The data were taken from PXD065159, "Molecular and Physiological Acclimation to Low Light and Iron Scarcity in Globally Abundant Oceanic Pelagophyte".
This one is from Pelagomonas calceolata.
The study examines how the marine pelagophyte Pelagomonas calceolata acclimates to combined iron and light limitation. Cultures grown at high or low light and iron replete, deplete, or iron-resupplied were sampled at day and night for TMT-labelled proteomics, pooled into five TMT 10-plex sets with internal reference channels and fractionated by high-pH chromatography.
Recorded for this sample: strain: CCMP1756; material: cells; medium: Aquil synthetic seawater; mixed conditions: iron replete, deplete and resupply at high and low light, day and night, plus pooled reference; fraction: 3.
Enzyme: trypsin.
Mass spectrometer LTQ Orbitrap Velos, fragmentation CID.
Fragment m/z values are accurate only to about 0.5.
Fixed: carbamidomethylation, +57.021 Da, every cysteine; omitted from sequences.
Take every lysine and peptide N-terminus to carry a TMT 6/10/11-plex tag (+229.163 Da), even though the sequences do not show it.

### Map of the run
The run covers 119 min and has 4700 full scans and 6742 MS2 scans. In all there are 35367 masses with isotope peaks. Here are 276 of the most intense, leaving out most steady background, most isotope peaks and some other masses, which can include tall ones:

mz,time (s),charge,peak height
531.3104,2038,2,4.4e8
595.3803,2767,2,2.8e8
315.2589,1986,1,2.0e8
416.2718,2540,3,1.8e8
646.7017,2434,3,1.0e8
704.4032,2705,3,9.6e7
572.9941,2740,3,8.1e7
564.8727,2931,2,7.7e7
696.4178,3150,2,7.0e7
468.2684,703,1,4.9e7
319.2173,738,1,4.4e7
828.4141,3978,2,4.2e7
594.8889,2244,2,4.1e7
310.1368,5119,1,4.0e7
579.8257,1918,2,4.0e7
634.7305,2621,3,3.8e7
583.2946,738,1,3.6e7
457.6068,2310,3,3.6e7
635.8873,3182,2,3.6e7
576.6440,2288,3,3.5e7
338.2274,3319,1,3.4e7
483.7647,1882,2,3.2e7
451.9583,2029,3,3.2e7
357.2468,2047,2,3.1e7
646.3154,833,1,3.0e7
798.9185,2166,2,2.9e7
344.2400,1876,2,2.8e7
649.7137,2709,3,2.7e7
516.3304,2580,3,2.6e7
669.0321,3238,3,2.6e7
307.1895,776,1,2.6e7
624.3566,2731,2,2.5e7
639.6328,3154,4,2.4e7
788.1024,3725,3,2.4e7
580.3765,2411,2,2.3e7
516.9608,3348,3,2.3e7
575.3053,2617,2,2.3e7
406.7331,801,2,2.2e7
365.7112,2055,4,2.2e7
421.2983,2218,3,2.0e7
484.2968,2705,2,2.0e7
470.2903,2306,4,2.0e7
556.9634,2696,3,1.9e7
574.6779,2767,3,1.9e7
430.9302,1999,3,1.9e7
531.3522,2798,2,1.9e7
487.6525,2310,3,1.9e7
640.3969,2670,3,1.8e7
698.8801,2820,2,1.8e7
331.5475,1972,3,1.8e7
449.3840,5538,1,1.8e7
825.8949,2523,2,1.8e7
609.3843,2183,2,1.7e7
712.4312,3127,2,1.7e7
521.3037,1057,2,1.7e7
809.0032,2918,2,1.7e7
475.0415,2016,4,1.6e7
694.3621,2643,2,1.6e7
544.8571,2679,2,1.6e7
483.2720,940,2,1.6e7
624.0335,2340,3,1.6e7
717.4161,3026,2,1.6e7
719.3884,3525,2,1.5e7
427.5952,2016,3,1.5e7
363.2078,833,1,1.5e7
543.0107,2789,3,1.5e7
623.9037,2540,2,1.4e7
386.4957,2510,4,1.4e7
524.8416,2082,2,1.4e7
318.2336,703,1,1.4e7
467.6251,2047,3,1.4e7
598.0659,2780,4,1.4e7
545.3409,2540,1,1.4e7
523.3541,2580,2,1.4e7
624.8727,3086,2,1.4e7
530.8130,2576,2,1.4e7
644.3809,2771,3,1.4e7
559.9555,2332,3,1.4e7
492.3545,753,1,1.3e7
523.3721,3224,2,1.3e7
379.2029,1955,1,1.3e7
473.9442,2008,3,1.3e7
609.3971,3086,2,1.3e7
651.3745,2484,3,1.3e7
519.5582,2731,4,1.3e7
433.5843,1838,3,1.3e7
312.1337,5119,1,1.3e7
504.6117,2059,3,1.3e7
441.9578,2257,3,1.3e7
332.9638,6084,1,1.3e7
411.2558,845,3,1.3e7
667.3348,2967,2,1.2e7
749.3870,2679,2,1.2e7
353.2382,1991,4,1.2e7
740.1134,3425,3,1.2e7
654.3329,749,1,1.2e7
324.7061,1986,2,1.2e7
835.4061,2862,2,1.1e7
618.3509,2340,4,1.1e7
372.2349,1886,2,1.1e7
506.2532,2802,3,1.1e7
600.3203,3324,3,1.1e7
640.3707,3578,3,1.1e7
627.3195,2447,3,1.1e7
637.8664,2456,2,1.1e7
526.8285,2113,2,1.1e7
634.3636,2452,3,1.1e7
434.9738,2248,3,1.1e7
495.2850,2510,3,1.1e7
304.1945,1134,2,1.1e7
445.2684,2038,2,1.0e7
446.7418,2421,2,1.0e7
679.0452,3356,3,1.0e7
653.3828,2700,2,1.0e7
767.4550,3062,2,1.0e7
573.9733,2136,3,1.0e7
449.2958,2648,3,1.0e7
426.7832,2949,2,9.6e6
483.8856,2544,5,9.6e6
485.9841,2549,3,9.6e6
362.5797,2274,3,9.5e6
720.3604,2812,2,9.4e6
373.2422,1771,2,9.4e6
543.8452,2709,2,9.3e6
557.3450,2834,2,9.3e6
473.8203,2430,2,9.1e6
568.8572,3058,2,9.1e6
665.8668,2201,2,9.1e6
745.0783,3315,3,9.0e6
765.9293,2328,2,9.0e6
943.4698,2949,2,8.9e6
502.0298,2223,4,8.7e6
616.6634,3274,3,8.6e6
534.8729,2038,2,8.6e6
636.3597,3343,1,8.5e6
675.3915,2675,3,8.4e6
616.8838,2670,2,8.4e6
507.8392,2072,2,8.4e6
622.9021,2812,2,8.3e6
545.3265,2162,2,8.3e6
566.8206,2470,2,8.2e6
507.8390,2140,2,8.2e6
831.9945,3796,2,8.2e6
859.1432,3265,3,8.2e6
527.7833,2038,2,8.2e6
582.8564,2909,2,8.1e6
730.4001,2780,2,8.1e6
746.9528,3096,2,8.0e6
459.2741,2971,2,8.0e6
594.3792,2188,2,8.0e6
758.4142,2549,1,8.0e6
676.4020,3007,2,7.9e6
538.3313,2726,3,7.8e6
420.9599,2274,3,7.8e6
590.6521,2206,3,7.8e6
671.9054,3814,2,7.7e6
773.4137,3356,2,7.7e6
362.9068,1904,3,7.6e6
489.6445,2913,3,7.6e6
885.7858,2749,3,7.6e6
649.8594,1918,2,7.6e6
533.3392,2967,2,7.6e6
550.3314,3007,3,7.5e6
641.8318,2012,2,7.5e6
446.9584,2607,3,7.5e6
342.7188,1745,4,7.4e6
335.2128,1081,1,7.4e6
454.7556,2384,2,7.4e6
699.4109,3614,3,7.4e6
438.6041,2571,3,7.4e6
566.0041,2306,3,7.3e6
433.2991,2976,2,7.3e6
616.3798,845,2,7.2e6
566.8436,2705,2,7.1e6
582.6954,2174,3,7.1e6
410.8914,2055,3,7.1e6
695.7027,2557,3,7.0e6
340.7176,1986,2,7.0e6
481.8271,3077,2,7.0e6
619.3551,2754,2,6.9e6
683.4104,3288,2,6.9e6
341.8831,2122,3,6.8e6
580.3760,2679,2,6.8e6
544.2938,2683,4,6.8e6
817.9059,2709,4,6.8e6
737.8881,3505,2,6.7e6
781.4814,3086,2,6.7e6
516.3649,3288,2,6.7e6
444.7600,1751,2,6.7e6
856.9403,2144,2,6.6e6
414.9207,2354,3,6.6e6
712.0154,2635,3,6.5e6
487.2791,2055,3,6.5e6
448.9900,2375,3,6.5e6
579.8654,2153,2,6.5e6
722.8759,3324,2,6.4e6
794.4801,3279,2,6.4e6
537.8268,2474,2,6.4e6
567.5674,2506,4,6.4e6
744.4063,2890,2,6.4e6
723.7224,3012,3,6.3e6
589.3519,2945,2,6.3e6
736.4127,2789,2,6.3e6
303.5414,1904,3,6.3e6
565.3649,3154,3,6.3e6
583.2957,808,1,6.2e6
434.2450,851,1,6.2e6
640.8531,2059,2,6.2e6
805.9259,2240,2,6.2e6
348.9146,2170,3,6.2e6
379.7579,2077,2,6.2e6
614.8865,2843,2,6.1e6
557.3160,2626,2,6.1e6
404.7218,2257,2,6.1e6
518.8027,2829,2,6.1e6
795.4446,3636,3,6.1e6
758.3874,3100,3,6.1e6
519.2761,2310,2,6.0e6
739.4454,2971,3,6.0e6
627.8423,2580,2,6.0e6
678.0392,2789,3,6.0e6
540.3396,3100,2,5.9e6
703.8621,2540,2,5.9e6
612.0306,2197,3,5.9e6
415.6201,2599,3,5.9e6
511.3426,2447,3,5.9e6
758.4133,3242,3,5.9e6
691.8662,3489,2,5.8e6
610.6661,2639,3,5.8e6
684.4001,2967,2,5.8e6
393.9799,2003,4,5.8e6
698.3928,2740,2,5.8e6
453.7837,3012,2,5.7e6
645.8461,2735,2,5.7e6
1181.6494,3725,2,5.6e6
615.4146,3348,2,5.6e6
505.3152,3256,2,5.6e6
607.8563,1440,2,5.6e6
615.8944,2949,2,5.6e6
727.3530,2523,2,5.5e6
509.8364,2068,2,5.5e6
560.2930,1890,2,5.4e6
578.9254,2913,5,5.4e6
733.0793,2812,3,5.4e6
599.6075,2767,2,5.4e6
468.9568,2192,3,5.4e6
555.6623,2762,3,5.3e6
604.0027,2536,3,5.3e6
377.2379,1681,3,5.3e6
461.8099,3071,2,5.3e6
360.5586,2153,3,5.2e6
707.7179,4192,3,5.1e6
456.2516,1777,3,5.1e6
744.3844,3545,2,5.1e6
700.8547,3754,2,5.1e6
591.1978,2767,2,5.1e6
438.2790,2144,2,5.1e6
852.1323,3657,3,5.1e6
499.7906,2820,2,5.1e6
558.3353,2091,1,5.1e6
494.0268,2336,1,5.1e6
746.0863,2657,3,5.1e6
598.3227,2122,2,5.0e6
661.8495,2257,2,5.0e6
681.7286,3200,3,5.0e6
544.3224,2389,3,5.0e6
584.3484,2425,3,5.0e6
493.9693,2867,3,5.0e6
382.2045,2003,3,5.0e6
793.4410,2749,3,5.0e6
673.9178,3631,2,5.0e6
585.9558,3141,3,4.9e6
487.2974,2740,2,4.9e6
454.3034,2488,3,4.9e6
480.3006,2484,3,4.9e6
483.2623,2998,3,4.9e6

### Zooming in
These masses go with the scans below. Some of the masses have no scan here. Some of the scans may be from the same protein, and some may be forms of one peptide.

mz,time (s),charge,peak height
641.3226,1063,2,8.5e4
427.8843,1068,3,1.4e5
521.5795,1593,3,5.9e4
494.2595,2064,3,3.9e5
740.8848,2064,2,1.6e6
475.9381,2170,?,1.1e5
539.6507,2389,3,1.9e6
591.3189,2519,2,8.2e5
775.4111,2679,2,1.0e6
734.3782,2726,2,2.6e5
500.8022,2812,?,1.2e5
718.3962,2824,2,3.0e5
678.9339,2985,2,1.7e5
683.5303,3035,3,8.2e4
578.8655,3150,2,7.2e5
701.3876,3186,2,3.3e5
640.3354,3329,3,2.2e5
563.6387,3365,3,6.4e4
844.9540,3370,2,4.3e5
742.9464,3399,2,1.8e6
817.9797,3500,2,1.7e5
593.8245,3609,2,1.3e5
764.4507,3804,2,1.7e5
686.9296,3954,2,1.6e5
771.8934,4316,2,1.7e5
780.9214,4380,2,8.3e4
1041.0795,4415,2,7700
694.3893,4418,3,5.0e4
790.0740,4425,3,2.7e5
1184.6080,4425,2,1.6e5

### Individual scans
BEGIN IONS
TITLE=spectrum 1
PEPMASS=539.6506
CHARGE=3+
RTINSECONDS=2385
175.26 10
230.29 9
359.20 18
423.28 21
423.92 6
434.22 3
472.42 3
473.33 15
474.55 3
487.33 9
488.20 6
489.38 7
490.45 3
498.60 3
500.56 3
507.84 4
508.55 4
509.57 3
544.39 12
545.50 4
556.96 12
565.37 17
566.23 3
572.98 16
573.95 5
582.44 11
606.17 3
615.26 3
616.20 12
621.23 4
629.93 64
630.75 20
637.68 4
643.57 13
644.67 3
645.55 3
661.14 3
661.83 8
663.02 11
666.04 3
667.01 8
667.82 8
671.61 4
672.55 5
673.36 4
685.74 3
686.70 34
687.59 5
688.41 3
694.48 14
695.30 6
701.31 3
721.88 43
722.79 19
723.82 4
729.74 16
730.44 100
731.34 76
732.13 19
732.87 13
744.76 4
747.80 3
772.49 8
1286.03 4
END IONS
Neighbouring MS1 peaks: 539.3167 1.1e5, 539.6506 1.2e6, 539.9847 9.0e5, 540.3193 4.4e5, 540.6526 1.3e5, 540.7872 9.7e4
Assignments: 175.26 [y1], 359.20 [y3], 423.28 [y5++], 572.98 [y8++], 637.68 [y9++], 666.04 [y10++], 473.33 [b3], 544.39 [b4], 643.57 [b5], 772.49 [b6], 565.37 [b7++], 629.93 [b8++], 686.70 [b9++], 721.88 [b10++], 545.50 [b4 13C], 644.67 [b5 13C]
Potential peptides:
* GGEAVEKELAR - confident, 99%
Source protein: Thioredoxin domain-containing protein (PECAL_3P26480, A0A8J2WXP1)

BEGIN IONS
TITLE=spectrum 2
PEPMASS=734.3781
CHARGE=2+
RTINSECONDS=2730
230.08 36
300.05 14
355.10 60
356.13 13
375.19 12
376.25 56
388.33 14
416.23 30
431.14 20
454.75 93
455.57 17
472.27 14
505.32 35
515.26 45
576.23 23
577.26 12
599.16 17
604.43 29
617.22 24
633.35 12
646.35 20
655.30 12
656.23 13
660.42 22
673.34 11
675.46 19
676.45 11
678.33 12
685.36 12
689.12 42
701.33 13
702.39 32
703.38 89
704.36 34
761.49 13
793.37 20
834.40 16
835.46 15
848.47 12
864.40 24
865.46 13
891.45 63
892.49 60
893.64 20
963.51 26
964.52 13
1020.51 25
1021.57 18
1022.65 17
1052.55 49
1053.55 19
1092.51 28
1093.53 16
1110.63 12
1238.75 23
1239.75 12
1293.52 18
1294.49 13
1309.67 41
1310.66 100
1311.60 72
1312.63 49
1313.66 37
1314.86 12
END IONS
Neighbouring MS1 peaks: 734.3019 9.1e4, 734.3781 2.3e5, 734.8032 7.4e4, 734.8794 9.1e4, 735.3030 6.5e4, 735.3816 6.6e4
Assignments: 376.25 [y1], 505.32 [y2], 604.43 [y3], 675.46 [y4], 835.46 [y5], 892.49 [y6], 1052.55 [y7], 416.23 [b1], 576.23 [b2], 633.35 [b3], 793.37 [b4], 864.40 [b5], 963.51 [b6], 1092.51 [b7], 388.33 [a1], 865.46 [b5 13C], 893.64 [y6 13C], 964.52 [b6 13C], 1053.55 [y7 13C], 1093.53 [b7 13C]
Potential peptides:
* WCGCAVEK - confident, 99%
Source protein: UTP-monosaccharide-1-phosphate uridylyltransferase (PCAL00307_LOCUS7141, A0A7S3ZRW1)

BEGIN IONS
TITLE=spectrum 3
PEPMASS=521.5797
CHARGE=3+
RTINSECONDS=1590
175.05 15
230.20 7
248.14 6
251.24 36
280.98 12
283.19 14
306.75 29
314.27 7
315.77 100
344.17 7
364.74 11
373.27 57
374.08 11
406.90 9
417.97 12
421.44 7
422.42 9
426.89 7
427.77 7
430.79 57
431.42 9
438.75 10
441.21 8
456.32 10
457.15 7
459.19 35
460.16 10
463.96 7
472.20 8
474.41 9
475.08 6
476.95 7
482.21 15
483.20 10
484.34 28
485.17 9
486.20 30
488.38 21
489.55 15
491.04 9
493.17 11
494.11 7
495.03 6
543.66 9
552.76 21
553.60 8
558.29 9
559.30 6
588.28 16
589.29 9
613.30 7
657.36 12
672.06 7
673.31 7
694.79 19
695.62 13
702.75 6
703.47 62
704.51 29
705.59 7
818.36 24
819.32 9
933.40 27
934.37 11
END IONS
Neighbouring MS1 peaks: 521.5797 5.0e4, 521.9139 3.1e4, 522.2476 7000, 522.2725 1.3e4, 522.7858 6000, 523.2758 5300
Assignments: 175.05 [y1], 251.24 [y4++], 315.77 [y5++], 373.27 [y6++], 430.79 [y7++], 488.38 [y8++], 552.76 [y9++], 344.17 [b1], 459.19 [b2], 588.28 [b3], 703.47 [b4], 818.36 [b5], 933.40 [b6], 694.79 [b10++], 314.27 [y2-NH3], 484.34 [y4-NH3], 441.21 [b2-H2O], 460.16 [b2 13C], 485.17 [y4-NH3 13C], 704.51 [b4 13C], 819.32 [b5 13C], 934.37 [b6 13C]
Potential peptides:
* NDEDDDEGLRR - confident, 99%
Source protein: Bromo domain-containing protein (PCAL00307_LOCUS6193, A0A7S4E525)

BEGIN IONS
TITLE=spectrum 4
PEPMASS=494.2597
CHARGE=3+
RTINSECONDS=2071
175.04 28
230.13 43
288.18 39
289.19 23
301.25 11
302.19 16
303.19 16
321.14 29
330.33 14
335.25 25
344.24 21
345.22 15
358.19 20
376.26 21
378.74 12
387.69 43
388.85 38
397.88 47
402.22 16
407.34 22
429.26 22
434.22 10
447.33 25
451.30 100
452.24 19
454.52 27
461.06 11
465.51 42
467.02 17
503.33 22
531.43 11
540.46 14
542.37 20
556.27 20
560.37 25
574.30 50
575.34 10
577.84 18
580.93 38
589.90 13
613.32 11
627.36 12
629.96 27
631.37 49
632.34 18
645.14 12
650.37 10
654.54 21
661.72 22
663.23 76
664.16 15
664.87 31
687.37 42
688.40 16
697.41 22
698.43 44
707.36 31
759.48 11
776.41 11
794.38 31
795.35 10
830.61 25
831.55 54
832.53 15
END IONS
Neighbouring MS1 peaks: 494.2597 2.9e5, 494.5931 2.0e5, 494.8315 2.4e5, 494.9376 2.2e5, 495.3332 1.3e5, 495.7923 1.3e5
Assignments: 175.04 [y1], 303.19 [y2], 402.22 [y3], 503.33 [y4], 650.37 [y5], 707.36 [y6], 794.38 [y7], 397.88 [y7++], 454.52 [y8++], 574.30 [b4], 687.37 [b5], 387.69 [b6++], 831.55 [b7], 540.46 [b9++], 589.90 [b10++], 556.27 [b4-H2O], 407.34 [b7-H2O++], 531.43 [b9-H2O++], 580.93 [b10-H2O++], 575.34 [b4 13C], 688.40 [b5 13C], 795.35 [y7 13C], 832.53 [b7 13C]
Potential peptides:
* DAGTISGM[+15.9949]TVQR - confident, 99%
Source protein: Endoplasmic reticulum chaperone BIP (PECAL_1P02760, A0A8J2S8D5)

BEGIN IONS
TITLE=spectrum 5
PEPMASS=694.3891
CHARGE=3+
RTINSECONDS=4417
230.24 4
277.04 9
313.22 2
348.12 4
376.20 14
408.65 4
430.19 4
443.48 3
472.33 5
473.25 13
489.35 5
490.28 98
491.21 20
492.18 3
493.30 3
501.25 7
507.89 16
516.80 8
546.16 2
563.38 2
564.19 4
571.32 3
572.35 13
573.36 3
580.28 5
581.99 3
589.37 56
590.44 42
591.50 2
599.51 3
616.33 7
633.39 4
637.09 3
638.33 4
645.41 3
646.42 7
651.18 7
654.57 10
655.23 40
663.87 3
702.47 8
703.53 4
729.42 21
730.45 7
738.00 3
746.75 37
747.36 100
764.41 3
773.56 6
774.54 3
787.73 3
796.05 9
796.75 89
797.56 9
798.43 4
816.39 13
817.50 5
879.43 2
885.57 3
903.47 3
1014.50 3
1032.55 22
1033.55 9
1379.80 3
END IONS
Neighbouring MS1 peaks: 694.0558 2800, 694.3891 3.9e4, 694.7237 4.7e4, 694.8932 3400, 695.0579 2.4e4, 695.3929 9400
Assignments: 376.20 [y1], 490.28 [y2], 589.37 [y3], 702.47 [y4], 773.56 [y5], 633.39 [y9++], 430.19 [b2], 501.25 [b3], 616.33 [b4], 729.42 [b5], 816.39 [b6], 903.47 [b7], 1032.55 [b8], 655.23 [b10++], 1379.80 [b11], 747.36 [b12++], 796.75 [b13++], 472.33 [y2-H2O], 571.32 [y3-H2O], 572.35 [y3-NH3], 1014.50 [b8-H2O], 507.89 [b8-H2O++], 738.00 [b12-H2O++], 473.25 [y2-NH3 or a3], 491.21 [y2 13C], 573.36 [y3-NH3 13C], 703.53 [y4 13C], 730.45 [b5 13C], 774.54 [y5 13C], 1033.55 [b8 13C]
Potential peptides:
* TVADLSSEFEALVNK - confident, 99%
Source protein: Kinesin-like protein (PCAL00307_LOCUS8050, A0A7S3ZSZ9)

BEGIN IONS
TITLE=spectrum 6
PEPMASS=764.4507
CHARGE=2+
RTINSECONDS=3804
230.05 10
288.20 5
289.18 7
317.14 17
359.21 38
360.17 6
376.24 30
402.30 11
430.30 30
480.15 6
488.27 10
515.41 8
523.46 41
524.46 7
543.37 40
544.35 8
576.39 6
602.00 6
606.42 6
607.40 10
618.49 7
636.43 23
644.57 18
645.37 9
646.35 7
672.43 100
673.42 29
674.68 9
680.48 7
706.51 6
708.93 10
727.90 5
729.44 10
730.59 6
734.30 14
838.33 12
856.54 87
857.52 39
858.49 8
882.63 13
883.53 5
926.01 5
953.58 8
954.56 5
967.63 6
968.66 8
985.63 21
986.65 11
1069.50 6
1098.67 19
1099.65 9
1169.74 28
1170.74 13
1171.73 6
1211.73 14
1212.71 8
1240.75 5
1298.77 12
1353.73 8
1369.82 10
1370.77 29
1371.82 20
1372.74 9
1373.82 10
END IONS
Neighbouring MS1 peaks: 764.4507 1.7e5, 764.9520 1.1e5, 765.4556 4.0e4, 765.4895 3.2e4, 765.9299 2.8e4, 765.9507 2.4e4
Assignments: 288.20 [y2], 359.21 [y3], 856.54 [y8], 985.63 [y9], 1098.67 [y10], 1211.73 [y11], 606.42 [y11++], 317.14 [b1], 430.30 [b2], 543.37 [b3], 672.43 [b4], 882.63 [b6], 953.58 [b7], 1169.74 [b9], 1240.75 [b10], 1353.73 [b11], 967.63 [y9-H2O], 968.66 [y9-NH3], 289.18 [a1], 402.30 [a2], 515.41 [a3], 360.17 [y3 13C], 544.35 [b3 13C], 673.42 [b4 13C], 857.52 [y8 13C], 883.53 [b6 13C], 954.56 [b7 13C], 986.65 [y9 13C], 1099.65 [y10 13C], 1170.74 [b9 13C]
Potential peptides:
* SLLEPLATDALR - confident, 99%
Source protein: Mannitol dehydrogenase C-terminal domain-containing protein (PECAL_6P10740, A0A8J2T2Z0)

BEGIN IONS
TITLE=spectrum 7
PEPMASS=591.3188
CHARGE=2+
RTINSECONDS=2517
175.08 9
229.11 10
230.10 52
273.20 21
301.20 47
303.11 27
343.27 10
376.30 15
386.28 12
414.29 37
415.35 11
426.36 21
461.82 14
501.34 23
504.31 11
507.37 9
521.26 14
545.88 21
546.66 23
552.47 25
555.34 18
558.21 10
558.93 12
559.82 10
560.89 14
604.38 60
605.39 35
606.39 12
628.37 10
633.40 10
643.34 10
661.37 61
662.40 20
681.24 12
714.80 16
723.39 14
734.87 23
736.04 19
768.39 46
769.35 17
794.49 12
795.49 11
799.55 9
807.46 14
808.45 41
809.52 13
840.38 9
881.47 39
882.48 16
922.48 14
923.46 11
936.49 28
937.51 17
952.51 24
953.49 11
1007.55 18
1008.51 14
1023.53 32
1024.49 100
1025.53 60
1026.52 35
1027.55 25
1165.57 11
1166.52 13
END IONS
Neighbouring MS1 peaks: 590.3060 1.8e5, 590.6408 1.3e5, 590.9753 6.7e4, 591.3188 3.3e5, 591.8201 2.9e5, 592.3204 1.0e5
Assignments: 175.08 [y1], 521.26 [y4], 681.24 [y5], 768.39 [y6], 881.47 [y7], 301.20 [b1], 414.29 [b2], 501.34 [b3], 661.37 [b4], 808.45 [b5], 936.49 [b6], 1007.55 [b7], 229.11 [y2-NH3], 504.31 [y4-NH3], 643.34 [b4-H2O], 273.20 [a1], 386.28 [a2], 633.40 [a4], 415.35 [b2 13C], 662.40 [b4 13C], 769.35 [y6 13C], 809.52 [b5 13C], 882.48 [y7 13C], 937.51 [b6 13C], 1008.51 [b7 13C]
Potential peptides:
* AISCFQAR - confident, 99%
Source protein: Myosin motor domain-containing protein (PECAL_4P17010, A0A8J2WZ95)

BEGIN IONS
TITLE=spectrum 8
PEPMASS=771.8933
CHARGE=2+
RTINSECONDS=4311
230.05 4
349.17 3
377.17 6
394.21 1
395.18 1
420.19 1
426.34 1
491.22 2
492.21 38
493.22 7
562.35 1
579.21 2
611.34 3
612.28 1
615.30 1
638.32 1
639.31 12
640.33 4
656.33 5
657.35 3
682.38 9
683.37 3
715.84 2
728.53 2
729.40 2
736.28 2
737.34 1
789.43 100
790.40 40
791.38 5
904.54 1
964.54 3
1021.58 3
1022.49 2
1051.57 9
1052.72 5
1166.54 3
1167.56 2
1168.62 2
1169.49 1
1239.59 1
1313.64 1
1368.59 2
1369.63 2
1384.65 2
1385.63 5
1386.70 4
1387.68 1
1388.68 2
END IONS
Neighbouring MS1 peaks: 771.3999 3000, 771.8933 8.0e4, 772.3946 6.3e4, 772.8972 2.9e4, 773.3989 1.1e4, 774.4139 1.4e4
Assignments: 579.21 [y5], 789.43 [y7], 1051.57 [y9], 1166.54 [y10], 377.17 [b1], 492.21 [b2], 639.31 [b3], 964.54 [b6], 1021.58 [b7], 1168.62 [b8], 1239.59 [b9], 1368.59 [b10], 349.17 [a1], 611.34 [a3], 493.22 [b2 13C], 640.33 [b3 13C], 790.40 [y7 13C], 1022.49 [b7 13C], 1052.72 [y9 13C], 1167.56 [y10 13C], 1169.49 [b8 13C], 1369.63 [b10 13C]
Potential peptides:
* FDFDPLGFAER - confident, 99%
Source protein: Light harvesting protein (PCAL00307_LOCUS8092, A0A7S3ZSQ8)

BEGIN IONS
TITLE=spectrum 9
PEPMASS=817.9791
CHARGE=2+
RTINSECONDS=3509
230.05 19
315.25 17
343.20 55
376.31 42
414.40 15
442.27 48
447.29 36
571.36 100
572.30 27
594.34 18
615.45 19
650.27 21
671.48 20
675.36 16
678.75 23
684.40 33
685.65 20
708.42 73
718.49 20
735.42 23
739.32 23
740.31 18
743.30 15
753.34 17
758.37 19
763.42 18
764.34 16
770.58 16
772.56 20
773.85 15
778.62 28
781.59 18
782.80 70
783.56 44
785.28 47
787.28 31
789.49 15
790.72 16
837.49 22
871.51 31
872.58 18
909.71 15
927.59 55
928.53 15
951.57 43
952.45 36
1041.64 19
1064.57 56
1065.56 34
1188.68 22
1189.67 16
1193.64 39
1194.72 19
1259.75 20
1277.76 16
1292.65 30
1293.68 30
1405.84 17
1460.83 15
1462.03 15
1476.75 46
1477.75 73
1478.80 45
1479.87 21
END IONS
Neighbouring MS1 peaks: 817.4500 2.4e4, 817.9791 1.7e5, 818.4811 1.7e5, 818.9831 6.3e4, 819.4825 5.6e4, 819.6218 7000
Assignments: 376.31 [y1], 447.29 [y2], 594.34 [y3], 708.42 [y4], 837.49 [y5], 951.57 [y6], 1064.57 [y7], 1193.64 [y8], 1292.65 [y9], 343.20 [b1], 442.27 [b2], 571.36 [b3], 684.40 [b4], 927.59 [b6], 1041.64 [b7], 1188.68 [b8], 1259.75 [b9], 315.25 [a1], 414.40 [a2], 572.30 [b3 13C], 928.53 [b6 13C], 1065.56 [y7 13C], 1189.67 [b8 13C], 1194.72 [y8 13C], 1293.68 [y9 13C]
Potential peptides:
* LVELNENFAK - confident, 99%
Source protein: Dymeclin (PECAL_4P13870, A0A8J2SMX9)

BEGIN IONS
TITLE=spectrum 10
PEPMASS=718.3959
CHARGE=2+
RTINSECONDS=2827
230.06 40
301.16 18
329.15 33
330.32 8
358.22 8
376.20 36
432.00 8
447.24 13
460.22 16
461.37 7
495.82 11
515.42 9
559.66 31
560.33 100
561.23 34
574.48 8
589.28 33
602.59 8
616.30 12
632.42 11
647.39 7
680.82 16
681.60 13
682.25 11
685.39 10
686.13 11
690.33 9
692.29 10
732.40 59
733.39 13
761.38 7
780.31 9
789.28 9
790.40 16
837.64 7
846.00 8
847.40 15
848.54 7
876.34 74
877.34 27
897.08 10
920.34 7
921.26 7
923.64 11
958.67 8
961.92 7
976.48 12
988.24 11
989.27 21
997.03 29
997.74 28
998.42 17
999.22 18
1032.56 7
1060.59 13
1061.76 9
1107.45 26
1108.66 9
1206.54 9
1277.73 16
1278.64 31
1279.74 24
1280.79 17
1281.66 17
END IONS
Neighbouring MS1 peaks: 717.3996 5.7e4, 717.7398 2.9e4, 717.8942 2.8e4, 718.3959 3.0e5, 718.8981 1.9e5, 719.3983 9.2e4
Assignments: 376.20 [y1], 447.24 [y2], 560.33 [y3], 732.40 [y5], 847.40 [y6], 976.48 [y7], 1107.45 [y8], 329.15 [b1], 460.22 [b2], 589.28 [b3], 761.38 [b5], 876.34 [b6], 1060.59 [b8], 358.22 [y1-H2O], 301.16 [a1], 1032.56 [a8], 461.37 [b2 13C], 733.39 [y5 13C], 848.54 [y6 13C], 877.34 [b6 13C], 1061.76 [b8 13C]
Potential peptides:
* VMEDGDLAK - confident, 99%
Source protein: Endoplasmic reticulum chaperone BIP (PECAL_1P02760, A0A8J2S8D5)

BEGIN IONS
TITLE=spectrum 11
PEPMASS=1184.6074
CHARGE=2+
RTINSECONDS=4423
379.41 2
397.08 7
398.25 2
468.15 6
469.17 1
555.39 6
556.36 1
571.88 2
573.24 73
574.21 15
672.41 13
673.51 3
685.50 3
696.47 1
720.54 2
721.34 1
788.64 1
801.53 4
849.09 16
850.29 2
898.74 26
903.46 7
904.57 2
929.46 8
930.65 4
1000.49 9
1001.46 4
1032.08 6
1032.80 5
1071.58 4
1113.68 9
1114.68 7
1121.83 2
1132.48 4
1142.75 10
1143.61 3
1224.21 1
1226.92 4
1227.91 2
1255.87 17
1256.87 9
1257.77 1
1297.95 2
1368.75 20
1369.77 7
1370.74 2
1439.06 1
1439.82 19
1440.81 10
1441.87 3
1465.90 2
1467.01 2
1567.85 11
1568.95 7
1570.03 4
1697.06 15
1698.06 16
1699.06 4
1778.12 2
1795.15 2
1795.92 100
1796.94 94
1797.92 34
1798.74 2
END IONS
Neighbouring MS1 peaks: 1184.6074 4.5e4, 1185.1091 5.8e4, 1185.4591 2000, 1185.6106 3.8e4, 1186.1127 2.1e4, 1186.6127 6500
Assignments: 573.24 [y6], 672.41 [y7], 801.53 [y8], 929.46 [y9], 1113.68 [y11], 1465.90 [y15], 903.46 [b7], 1071.58 [b9], 1142.75 [b10], 1439.82 [b13], 1567.85 [b14], 1697.06 [b15], 1795.92 [b16], 555.39 [y6-H2O], 1000.49 [y10 or b8], 1368.75 [y14 or b12], 556.36 [y6-H2O 13C], 574.21 [y6 13C], 904.57 [b7 13C], 930.65 [y9 13C], 1143.61 [b10 13C], 1440.81 [b13 13C], 1467.01 [y15 13C], 1568.95 [b14 13C], 1698.06 [b15 13C], 1796.94 [b16 13C]
Potential peptides:
* ALSDGDDPAALLAQEVPGLEAS - confident, 99%
Source protein: N-acetyltransferase domain-containing protein (PECAL_3P23380, A0A8J2SI47)

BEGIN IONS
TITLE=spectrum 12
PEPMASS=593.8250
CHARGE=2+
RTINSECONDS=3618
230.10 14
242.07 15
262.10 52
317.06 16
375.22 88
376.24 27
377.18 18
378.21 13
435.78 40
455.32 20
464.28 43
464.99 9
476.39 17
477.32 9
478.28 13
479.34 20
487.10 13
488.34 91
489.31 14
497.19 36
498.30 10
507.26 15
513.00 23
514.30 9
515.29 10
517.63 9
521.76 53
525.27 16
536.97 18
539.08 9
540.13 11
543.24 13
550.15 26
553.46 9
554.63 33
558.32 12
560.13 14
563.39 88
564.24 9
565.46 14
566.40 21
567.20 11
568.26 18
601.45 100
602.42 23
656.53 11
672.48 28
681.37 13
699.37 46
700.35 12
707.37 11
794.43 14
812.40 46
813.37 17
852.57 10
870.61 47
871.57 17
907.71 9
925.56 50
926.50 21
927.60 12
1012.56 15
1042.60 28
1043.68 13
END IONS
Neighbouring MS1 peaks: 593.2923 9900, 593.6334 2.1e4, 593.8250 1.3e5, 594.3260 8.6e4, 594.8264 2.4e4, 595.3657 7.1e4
Assignments: -
Potential peptides: unidentified

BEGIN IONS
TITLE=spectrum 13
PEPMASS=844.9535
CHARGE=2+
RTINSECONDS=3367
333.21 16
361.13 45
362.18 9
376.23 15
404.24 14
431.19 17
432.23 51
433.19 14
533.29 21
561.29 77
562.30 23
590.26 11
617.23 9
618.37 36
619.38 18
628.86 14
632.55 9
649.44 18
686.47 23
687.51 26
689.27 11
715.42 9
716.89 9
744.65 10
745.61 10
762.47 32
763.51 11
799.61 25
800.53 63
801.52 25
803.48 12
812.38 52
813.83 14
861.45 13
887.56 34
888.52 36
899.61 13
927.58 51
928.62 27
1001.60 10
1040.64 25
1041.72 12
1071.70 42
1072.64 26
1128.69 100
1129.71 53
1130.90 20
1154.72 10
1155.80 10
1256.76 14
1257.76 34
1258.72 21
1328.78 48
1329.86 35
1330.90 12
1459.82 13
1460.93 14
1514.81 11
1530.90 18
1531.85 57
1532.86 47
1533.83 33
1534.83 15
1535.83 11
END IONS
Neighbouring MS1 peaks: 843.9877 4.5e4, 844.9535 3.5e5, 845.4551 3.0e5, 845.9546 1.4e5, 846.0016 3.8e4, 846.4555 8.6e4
Assignments: 649.44 [y5], 762.47 [y6], 861.45 [y7], 1071.70 [y9], 1128.69 [y10], 1257.76 [y11], 1328.78 [y12], 361.13 [b1], 432.23 [b2], 561.29 [b3], 618.37 [b4], 715.42 [b5], 927.58 [b7], 1040.64 [b8], 1154.72 [b9], 1514.81 [b12], 333.21 [a1], 404.24 [a2], 533.29 [a3], 687.51 [a5], 899.61 [a7], 362.18 [b1 13C], 433.19 [b2 13C], 562.30 [b3 13C], 619.38 [b4 13C], 763.51 [y6 13C], 928.62 [b7 13C], 1041.72 [b8 13C], 1072.64 [y9 13C], 1129.71 [y10 13C], 1258.72 [y11 13C], 1329.86 [y12 13C]
Potential peptides:
* MAEGPLVINQMTR - confident, 99%
Source protein: Ubiquitin-like domain-containing protein (PECAL_4P26650, A0A8J2SR59)

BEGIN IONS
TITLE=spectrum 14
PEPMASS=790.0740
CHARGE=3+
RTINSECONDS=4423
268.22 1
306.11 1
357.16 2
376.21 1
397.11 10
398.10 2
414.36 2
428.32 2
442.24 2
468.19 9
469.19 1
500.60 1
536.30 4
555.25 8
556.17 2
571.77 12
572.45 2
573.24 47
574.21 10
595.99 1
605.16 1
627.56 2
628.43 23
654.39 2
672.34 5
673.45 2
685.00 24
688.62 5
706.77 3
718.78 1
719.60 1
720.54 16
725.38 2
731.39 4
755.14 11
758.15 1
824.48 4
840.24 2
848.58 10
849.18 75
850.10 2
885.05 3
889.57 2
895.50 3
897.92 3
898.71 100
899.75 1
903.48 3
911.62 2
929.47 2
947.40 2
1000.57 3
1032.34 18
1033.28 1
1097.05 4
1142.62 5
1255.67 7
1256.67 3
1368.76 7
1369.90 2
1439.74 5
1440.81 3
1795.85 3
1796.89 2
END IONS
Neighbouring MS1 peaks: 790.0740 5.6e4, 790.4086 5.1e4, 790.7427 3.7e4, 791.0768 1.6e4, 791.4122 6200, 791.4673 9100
The same neutral mass as scan 11, at another charge and at about the same time. Recurring here: that scan's b7, b10, b13, b16, y6, y7 and y9.
Assignments: 306.11 [y3], 573.24 [y6], 672.34 [y7], 929.47 [y9], 414.36 [b2], 903.48 [b7], 536.30 [b9++], 1142.62 [b10], 571.77 [b10++], 1255.67 [b11], 628.43 [b11++], 685.00 [b12++], 1439.74 [b13], 720.54 [b13++], 849.18 [b15++], 1795.85 [b16], 898.71 [b16++], 1032.34 [b19++], 1097.05 [b20++], 555.25 [y6-H2O], 654.39 [y7-H2O], 911.62 [y9-H2O], 889.57 [b16-H2O++], 556.17 [y6-H2O 13C], 574.21 [y6 13C], 1256.67 [b11 13C], 1440.81 [b13 13C], 1796.89 [b16 13C]
Potential peptides:
* ALSDGDDPAALLAQEVPGLEAS - confident, 99%
Source protein: N-acetyltransferase domain-containing protein (PECAL_3P23380, A0A8J2SI47)

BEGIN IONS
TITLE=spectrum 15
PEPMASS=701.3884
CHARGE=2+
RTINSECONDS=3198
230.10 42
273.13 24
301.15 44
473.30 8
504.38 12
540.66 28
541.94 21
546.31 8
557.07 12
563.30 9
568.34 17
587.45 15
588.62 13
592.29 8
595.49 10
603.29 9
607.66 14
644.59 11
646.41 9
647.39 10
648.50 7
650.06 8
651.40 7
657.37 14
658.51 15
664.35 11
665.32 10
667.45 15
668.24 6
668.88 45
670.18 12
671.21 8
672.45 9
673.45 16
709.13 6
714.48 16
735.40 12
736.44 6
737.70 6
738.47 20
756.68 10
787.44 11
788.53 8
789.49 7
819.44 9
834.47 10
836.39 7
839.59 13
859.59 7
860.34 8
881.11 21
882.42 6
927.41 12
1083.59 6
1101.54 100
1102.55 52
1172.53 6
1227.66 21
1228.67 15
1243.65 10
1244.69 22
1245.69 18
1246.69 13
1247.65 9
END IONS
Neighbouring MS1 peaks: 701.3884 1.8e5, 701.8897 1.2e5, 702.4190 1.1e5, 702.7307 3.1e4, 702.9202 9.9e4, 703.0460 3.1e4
Assignments: 563.30 [y4], 664.35 [y5], 735.40 [y6], 834.47 [y7], 1101.54 [y10], 301.15 [b1], 568.34 [b4], 667.45 [b5], 738.47 [b6], 839.59 [b7], 1227.66 [b10], 1083.59 [y10-H2O], 273.13 [y2-NH3 or a1], 736.44 [y6 13C], 1102.55 [y10 13C], 1228.67 [b10 13C]
Potential peptides:
* APGLVATWSDR - confident, 99%
Source protein: Histone-binding protein RBBP4-like N-terminal domain-containing protein (PCAL00307_LOCUS10676, A0A7S3ZVC2)

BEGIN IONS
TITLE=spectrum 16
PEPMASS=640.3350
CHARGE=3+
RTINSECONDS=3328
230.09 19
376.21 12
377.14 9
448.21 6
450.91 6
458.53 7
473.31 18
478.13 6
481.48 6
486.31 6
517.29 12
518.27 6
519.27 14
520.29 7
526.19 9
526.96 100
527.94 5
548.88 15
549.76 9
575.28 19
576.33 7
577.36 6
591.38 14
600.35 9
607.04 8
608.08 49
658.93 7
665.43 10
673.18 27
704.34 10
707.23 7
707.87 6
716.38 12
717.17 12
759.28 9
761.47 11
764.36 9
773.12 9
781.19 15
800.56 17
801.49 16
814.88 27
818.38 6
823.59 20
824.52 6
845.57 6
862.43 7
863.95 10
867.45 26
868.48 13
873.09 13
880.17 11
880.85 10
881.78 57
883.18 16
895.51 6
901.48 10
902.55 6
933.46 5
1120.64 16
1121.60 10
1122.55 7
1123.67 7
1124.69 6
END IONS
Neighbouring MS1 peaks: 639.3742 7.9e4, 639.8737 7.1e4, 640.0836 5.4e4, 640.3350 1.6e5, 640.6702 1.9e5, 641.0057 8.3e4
Assignments: -
Potential peptides: unknown

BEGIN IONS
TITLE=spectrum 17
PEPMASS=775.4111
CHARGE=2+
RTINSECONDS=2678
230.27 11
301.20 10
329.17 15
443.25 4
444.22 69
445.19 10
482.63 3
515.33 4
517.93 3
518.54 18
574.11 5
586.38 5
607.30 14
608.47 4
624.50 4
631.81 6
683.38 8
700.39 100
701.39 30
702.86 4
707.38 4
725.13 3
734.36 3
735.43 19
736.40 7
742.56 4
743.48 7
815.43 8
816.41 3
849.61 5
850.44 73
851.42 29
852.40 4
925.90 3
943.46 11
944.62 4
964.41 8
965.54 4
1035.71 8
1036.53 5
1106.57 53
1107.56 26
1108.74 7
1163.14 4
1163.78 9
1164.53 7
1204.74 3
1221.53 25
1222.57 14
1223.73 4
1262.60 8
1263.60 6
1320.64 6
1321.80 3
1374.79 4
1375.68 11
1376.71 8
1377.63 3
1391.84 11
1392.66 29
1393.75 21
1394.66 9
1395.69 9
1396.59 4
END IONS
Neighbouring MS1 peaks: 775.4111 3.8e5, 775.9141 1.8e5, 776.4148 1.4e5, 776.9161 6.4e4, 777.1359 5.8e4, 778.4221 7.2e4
Assignments: 515.33 [y4], 586.38 [y5], 700.39 [y6], 815.43 [y7], 943.46 [y8], 1106.57 [y9], 1221.53 [y10], 329.17 [b1], 444.22 [b2], 607.30 [b3], 735.43 [b4], 850.44 [b5], 964.41 [b6], 1262.60 [b9], 1375.68 [b10], 683.38 [y6-NH3], 301.20 [a1], 707.38 [a4], 445.19 [b2 13C], 608.47 [b3 13C], 701.39 [y6 13C], 736.40 [b4 13C], 816.41 [y7 13C], 851.42 [b5 13C], 944.62 [y8 13C], 965.54 [b6 13C], 1107.56 [y9 13C], 1222.57 [y10 13C], 1263.60 [b9 13C], 1376.71 [b10 13C]
Potential peptides:
* VDYQDNAQVLR - confident, 99%
Source protein: Myosin motor domain-containing protein (PECAL_4P17010, A0A8J2WZ95)

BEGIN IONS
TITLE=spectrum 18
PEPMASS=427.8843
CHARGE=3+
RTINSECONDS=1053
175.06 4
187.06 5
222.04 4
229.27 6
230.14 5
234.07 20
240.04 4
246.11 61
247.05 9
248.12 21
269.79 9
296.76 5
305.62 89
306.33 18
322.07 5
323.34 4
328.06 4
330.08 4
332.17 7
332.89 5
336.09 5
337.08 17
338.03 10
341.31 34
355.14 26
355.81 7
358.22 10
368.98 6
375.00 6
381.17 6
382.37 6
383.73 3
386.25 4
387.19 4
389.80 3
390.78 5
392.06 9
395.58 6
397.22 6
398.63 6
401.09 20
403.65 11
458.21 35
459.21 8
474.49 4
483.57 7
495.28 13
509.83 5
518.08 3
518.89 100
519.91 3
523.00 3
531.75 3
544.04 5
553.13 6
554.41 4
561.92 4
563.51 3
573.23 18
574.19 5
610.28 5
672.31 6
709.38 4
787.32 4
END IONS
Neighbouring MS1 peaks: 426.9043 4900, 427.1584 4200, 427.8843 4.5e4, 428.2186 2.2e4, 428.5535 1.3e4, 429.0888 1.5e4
Assignments: 175.06 [y1], 246.11 [y2], 458.21 [y4], 573.23 [y5], 672.31 [y6], 337.08 [y6++], 787.32 [y7], 358.22 [b2], 495.28 [b3], 248.12 [b3++], 610.28 [b4], 305.62 [b4++], 709.38 [b5], 355.14 [b5++], 518.89 [b8++], 403.65 [b6-H2O++], 459.21 [y4 13C], 574.19 [y5 13C]
Potential peptides:
* AGHDVDPDAR - confident, 99%
Source protein: Myosin motor domain-containing protein (PECAL_4P17010, A0A8J2WZ95)

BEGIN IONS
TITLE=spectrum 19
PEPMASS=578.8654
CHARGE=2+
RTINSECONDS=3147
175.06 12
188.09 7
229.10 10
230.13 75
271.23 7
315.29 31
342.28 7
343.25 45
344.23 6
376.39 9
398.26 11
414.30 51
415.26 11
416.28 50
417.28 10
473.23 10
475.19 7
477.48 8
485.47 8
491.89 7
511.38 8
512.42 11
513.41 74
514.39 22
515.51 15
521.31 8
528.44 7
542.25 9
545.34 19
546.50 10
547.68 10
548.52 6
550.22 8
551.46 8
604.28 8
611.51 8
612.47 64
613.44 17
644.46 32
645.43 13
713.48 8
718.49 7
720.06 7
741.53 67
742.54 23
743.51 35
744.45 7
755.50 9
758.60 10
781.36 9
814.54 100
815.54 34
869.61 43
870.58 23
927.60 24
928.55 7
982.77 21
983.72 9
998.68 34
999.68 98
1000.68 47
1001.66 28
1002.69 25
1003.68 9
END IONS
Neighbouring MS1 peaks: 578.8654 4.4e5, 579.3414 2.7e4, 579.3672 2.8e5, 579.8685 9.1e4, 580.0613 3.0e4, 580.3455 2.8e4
Assignments: 175.06 [y1], 416.28 [y3], 545.34 [y4], 644.46 [y5], 743.51 [y6], 814.54 [y7], 343.25 [b1], 414.30 [b2], 513.41 [b3], 612.47 [b4], 741.53 [b5], 869.61 [b6], 982.77 [b7], 271.23 [y2-NH3], 398.26 [y3-H2O], 528.44 [y4-NH3], 315.29 [a1], 485.47 [a3], 713.48 [a5], 415.26 [b2 13C], 417.28 [y3 13C], 514.39 [b3 13C], 613.44 [b4 13C], 645.43 [y5 13C], 742.54 [b5 13C], 744.45 [y6 13C], 815.54 [y7 13C], 870.58 [b6 13C], 983.72 [b7 13C]
Potential peptides:
* IAVVEQLR - confident, 99%
Source protein: Myosin motor domain-containing protein (PECAL_4P17010, A0A8J2WZ95)

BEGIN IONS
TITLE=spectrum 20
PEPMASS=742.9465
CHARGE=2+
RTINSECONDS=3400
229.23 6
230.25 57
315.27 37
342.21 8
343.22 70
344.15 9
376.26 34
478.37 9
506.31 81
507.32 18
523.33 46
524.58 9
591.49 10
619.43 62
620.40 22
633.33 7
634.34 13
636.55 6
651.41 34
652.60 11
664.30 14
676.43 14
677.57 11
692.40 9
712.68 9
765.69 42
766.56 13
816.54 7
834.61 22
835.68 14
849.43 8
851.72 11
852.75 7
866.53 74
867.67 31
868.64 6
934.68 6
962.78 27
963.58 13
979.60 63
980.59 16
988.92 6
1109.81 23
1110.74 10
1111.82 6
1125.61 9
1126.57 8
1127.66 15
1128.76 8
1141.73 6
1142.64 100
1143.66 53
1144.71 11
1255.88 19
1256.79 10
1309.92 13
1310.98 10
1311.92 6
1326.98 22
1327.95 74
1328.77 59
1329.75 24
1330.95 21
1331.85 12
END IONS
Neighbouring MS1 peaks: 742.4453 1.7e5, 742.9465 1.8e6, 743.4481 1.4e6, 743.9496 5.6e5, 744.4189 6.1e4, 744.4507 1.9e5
Assignments: 376.26 [y1], 523.33 [y2], 651.41 [y3], 866.53 [y5], 979.60 [y6], 1142.64 [y7], 343.22 [b1], 506.31 [b2], 619.43 [b3], 834.61 [b5], 633.33 [y3-H2O], 634.34 [y3-NH3], 849.43 [y5-NH3], 1125.61 [y7-NH3], 816.54 [b5-H2O], 315.27 [a1], 478.37 [a2], 591.49 [a3], 934.68 [a6], 507.32 [b2 13C], 620.40 [b3 13C], 652.60 [y3 13C], 835.68 [b5 13C], 867.67 [y5 13C], 980.59 [y6 13C], 1126.57 [y7-NH3 13C], 1143.66 [y7 13C]
Potential peptides:
* IYLTNQFK - confident, 99%
Source protein: Uncharacterized protein (PCAL00307_LOCUS3531, A0A7S3ZMK2)

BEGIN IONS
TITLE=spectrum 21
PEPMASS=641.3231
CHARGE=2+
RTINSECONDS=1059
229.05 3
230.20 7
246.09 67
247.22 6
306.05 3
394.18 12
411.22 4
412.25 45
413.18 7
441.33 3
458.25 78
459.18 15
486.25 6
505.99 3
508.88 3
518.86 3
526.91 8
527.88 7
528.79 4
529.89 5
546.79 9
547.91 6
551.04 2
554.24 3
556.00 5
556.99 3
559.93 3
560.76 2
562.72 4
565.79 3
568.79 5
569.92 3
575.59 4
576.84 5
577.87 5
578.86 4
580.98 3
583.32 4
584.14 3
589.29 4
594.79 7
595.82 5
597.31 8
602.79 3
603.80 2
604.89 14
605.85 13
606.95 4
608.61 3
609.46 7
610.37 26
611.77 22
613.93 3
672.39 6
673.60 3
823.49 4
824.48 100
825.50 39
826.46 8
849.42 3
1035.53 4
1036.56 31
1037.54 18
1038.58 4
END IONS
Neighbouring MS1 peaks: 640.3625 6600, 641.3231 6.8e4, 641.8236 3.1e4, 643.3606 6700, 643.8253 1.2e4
The same neutral mass as scan 18, at another charge and at about the same time. Shared peaks include that scan's b4, y2, y4 and y6.
Assignments: 246.09 [y2], 458.25 [y4], 672.39 [y6], 394.18 [y7++], 610.37 [b4], 824.48 [b6], 1036.56 [b8], 441.33 [y4-NH3], 459.18 [y4 13C], 825.50 [b6 13C], 1037.54 [b8 13C]
Potential peptides:
* AGHDVDPDAR - fairly confident, 95%
Source protein: Myosin motor domain-containing protein (PECAL_4P17010, A0A8J2WZ95)

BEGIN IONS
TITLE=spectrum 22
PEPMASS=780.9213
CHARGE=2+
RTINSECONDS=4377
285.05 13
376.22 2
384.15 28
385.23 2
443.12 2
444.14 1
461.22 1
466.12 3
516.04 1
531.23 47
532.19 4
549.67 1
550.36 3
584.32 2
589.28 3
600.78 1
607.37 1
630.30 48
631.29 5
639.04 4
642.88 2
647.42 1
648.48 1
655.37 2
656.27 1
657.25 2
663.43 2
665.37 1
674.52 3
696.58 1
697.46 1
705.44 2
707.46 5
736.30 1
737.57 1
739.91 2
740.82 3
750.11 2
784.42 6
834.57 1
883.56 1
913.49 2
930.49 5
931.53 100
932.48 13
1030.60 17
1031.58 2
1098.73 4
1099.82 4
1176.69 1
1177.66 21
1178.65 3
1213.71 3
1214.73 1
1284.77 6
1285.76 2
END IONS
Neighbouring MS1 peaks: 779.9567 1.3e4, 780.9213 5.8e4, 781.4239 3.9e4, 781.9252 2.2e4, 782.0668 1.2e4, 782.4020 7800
Assignments: -
Potential peptides: unassigned

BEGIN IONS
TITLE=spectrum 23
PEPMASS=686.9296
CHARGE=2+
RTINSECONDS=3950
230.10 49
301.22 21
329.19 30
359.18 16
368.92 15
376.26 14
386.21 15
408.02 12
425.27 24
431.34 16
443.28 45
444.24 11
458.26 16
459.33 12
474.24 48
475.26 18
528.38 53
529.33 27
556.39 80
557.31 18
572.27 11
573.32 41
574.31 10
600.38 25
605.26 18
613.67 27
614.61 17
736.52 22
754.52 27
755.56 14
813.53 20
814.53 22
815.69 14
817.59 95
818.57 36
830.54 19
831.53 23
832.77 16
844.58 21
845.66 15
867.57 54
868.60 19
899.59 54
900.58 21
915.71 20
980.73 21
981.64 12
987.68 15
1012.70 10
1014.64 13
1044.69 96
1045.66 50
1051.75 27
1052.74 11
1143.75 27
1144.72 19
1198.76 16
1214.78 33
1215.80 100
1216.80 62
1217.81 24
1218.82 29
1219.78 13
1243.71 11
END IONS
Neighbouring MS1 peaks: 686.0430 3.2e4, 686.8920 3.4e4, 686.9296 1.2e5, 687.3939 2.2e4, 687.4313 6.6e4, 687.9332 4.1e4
Assignments: 817.59 [y7], 987.68 [y9], 1044.69 [y10], 329.19 [b1], 386.21 [b2], 443.28 [b3], 556.39 [b4], 754.52 [b6], 867.57 [b7], 980.73 [b8], 1051.75 [b9], 1198.76 [b10], 376.26 [y3-NH3], 425.27 [b3-H2O], 736.52 [b6-H2O], 301.22 [a1], 528.38 [a4], 444.24 [b3 13C], 557.31 [b4 13C], 755.56 [b6 13C], 818.57 [y7 13C], 868.60 [b7 13C], 981.64 [b8 13C], 1045.66 [y10 13C], 1052.74 [b9 13C]
Potential peptides:
* VGGLPTIIAFR - confident, 99%
Source protein: Thioredoxin domain-containing protein (PECAL_2P28330, A0A8J2X0T6)

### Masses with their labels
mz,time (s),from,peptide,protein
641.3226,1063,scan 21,AGHDVDPDAR,Myosin motor domain-containing protein (A0A8J2WZ95)
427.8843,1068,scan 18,AGHDVDPDAR,Myosin motor domain-containing protein (A0A8J2WZ95)
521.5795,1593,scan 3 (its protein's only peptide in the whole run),NDEDDDEGLRR,Bromo domain-containing protein (A0A7S4E525) (rests on one peptide)
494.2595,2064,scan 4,DAGTISGM[+15.9949]TVQR,Endoplasmic reticulum chaperone BIP (A0A8J2S8D5)
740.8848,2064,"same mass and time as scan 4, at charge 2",DAGTISGM[+15.9949]TVQR,Endoplasmic reticulum chaperone BIP (A0A8J2S8D5)
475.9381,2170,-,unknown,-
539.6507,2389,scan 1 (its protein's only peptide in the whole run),GGEAVEKELAR,Thioredoxin domain-containing protein (A0A8J2WXP1) (rests on one peptide)
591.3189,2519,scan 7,AISCFQAR,Myosin motor domain-containing protein (A0A8J2WZ95)
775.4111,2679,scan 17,VDYQDNAQVLR,Myosin motor domain-containing protein (A0A8J2WZ95)
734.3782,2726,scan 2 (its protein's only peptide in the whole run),WCGCAVEK,UTP-monosaccharide-1-phosphate uridylyltransferase (A0A7S3ZRW1) (rests on one peptide)
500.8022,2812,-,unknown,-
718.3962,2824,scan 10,VMEDGDLAK,Endoplasmic reticulum chaperone BIP (A0A8J2S8D5)
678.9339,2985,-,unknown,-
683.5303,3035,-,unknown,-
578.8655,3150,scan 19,IAVVEQLR,Myosin motor domain-containing protein (A0A8J2WZ95)
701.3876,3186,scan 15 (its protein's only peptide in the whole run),APGLVATWSDR,Histone-binding protein RBBP4-like N-terminal domain-containing protein (A0A7S3ZVC2) (rests on one peptide)
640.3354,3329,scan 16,unknown,-
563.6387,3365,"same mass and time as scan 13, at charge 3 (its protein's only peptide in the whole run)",MAEGPLVINQMTR,Ubiquitin-like domain-containing protein (A0A8J2SR59) (rests on one peptide)
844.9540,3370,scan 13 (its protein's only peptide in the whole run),MAEGPLVINQMTR,Ubiquitin-like domain-containing protein (A0A8J2SR59) (rests on one peptide)
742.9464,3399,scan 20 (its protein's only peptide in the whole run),IYLTNQFK,Uncharacterized protein (A0A7S3ZMK2) (rests on one peptide)
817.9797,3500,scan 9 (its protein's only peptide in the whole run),LVELNENFAK,Dymeclin (A0A8J2SMX9) (rests on one peptide)
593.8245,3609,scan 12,unknown,-
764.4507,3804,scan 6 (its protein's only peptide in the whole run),SLLEPLATDALR,Mannitol dehydrogenase C-terminal domain-containing protein (A0A8J2T2Z0) (rests on one peptide)
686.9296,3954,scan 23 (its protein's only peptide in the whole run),VGGLPTIIAFR,Thioredoxin domain-containing protein (A0A8J2X0T6) (rests on one peptide)
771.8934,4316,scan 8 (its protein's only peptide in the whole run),FDFDPLGFAER,Light harvesting protein (A0A7S3ZSQ8) (rests on one peptide)
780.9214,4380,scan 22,unknown,-
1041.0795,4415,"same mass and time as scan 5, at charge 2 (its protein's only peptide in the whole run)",TVADLSSEFEALVNK,Kinesin-like protein (A0A7S3ZSZ9) (rests on one peptide)
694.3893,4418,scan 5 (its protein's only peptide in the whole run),TVADLSSEFEALVNK,Kinesin-like protein (A0A7S3ZSZ9) (rests on one peptide)
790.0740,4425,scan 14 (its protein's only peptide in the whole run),ALSDGDDPAALLAQEVPGLEAS,N-acetyltransferase domain-containing protein (A0A8J2SI47) (rests on one peptide)
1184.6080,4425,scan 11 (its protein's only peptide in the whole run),ALSDGDDPAALLAQEVPGLEAS,N-acetyltransferase domain-containing protein (A0A8J2SI47) (rests on one peptide)

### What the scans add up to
- Scans 4 and 10: 2 peptides of Endoplasmic reticulum chaperone BIP (PECAL_1P02760, A0A8J2S8D5). These scans cover residues 180-191 and 339-347 of its 474 residues.
- Scans 7, 17, 18, 19 and 21: 4 peptides of Myosin motor domain-containing protein (PECAL_4P17010, A0A8J2WZ95). These scans cover residues 484-494, 686-693, 899-906 and 1204-1213 of its 1296 residues.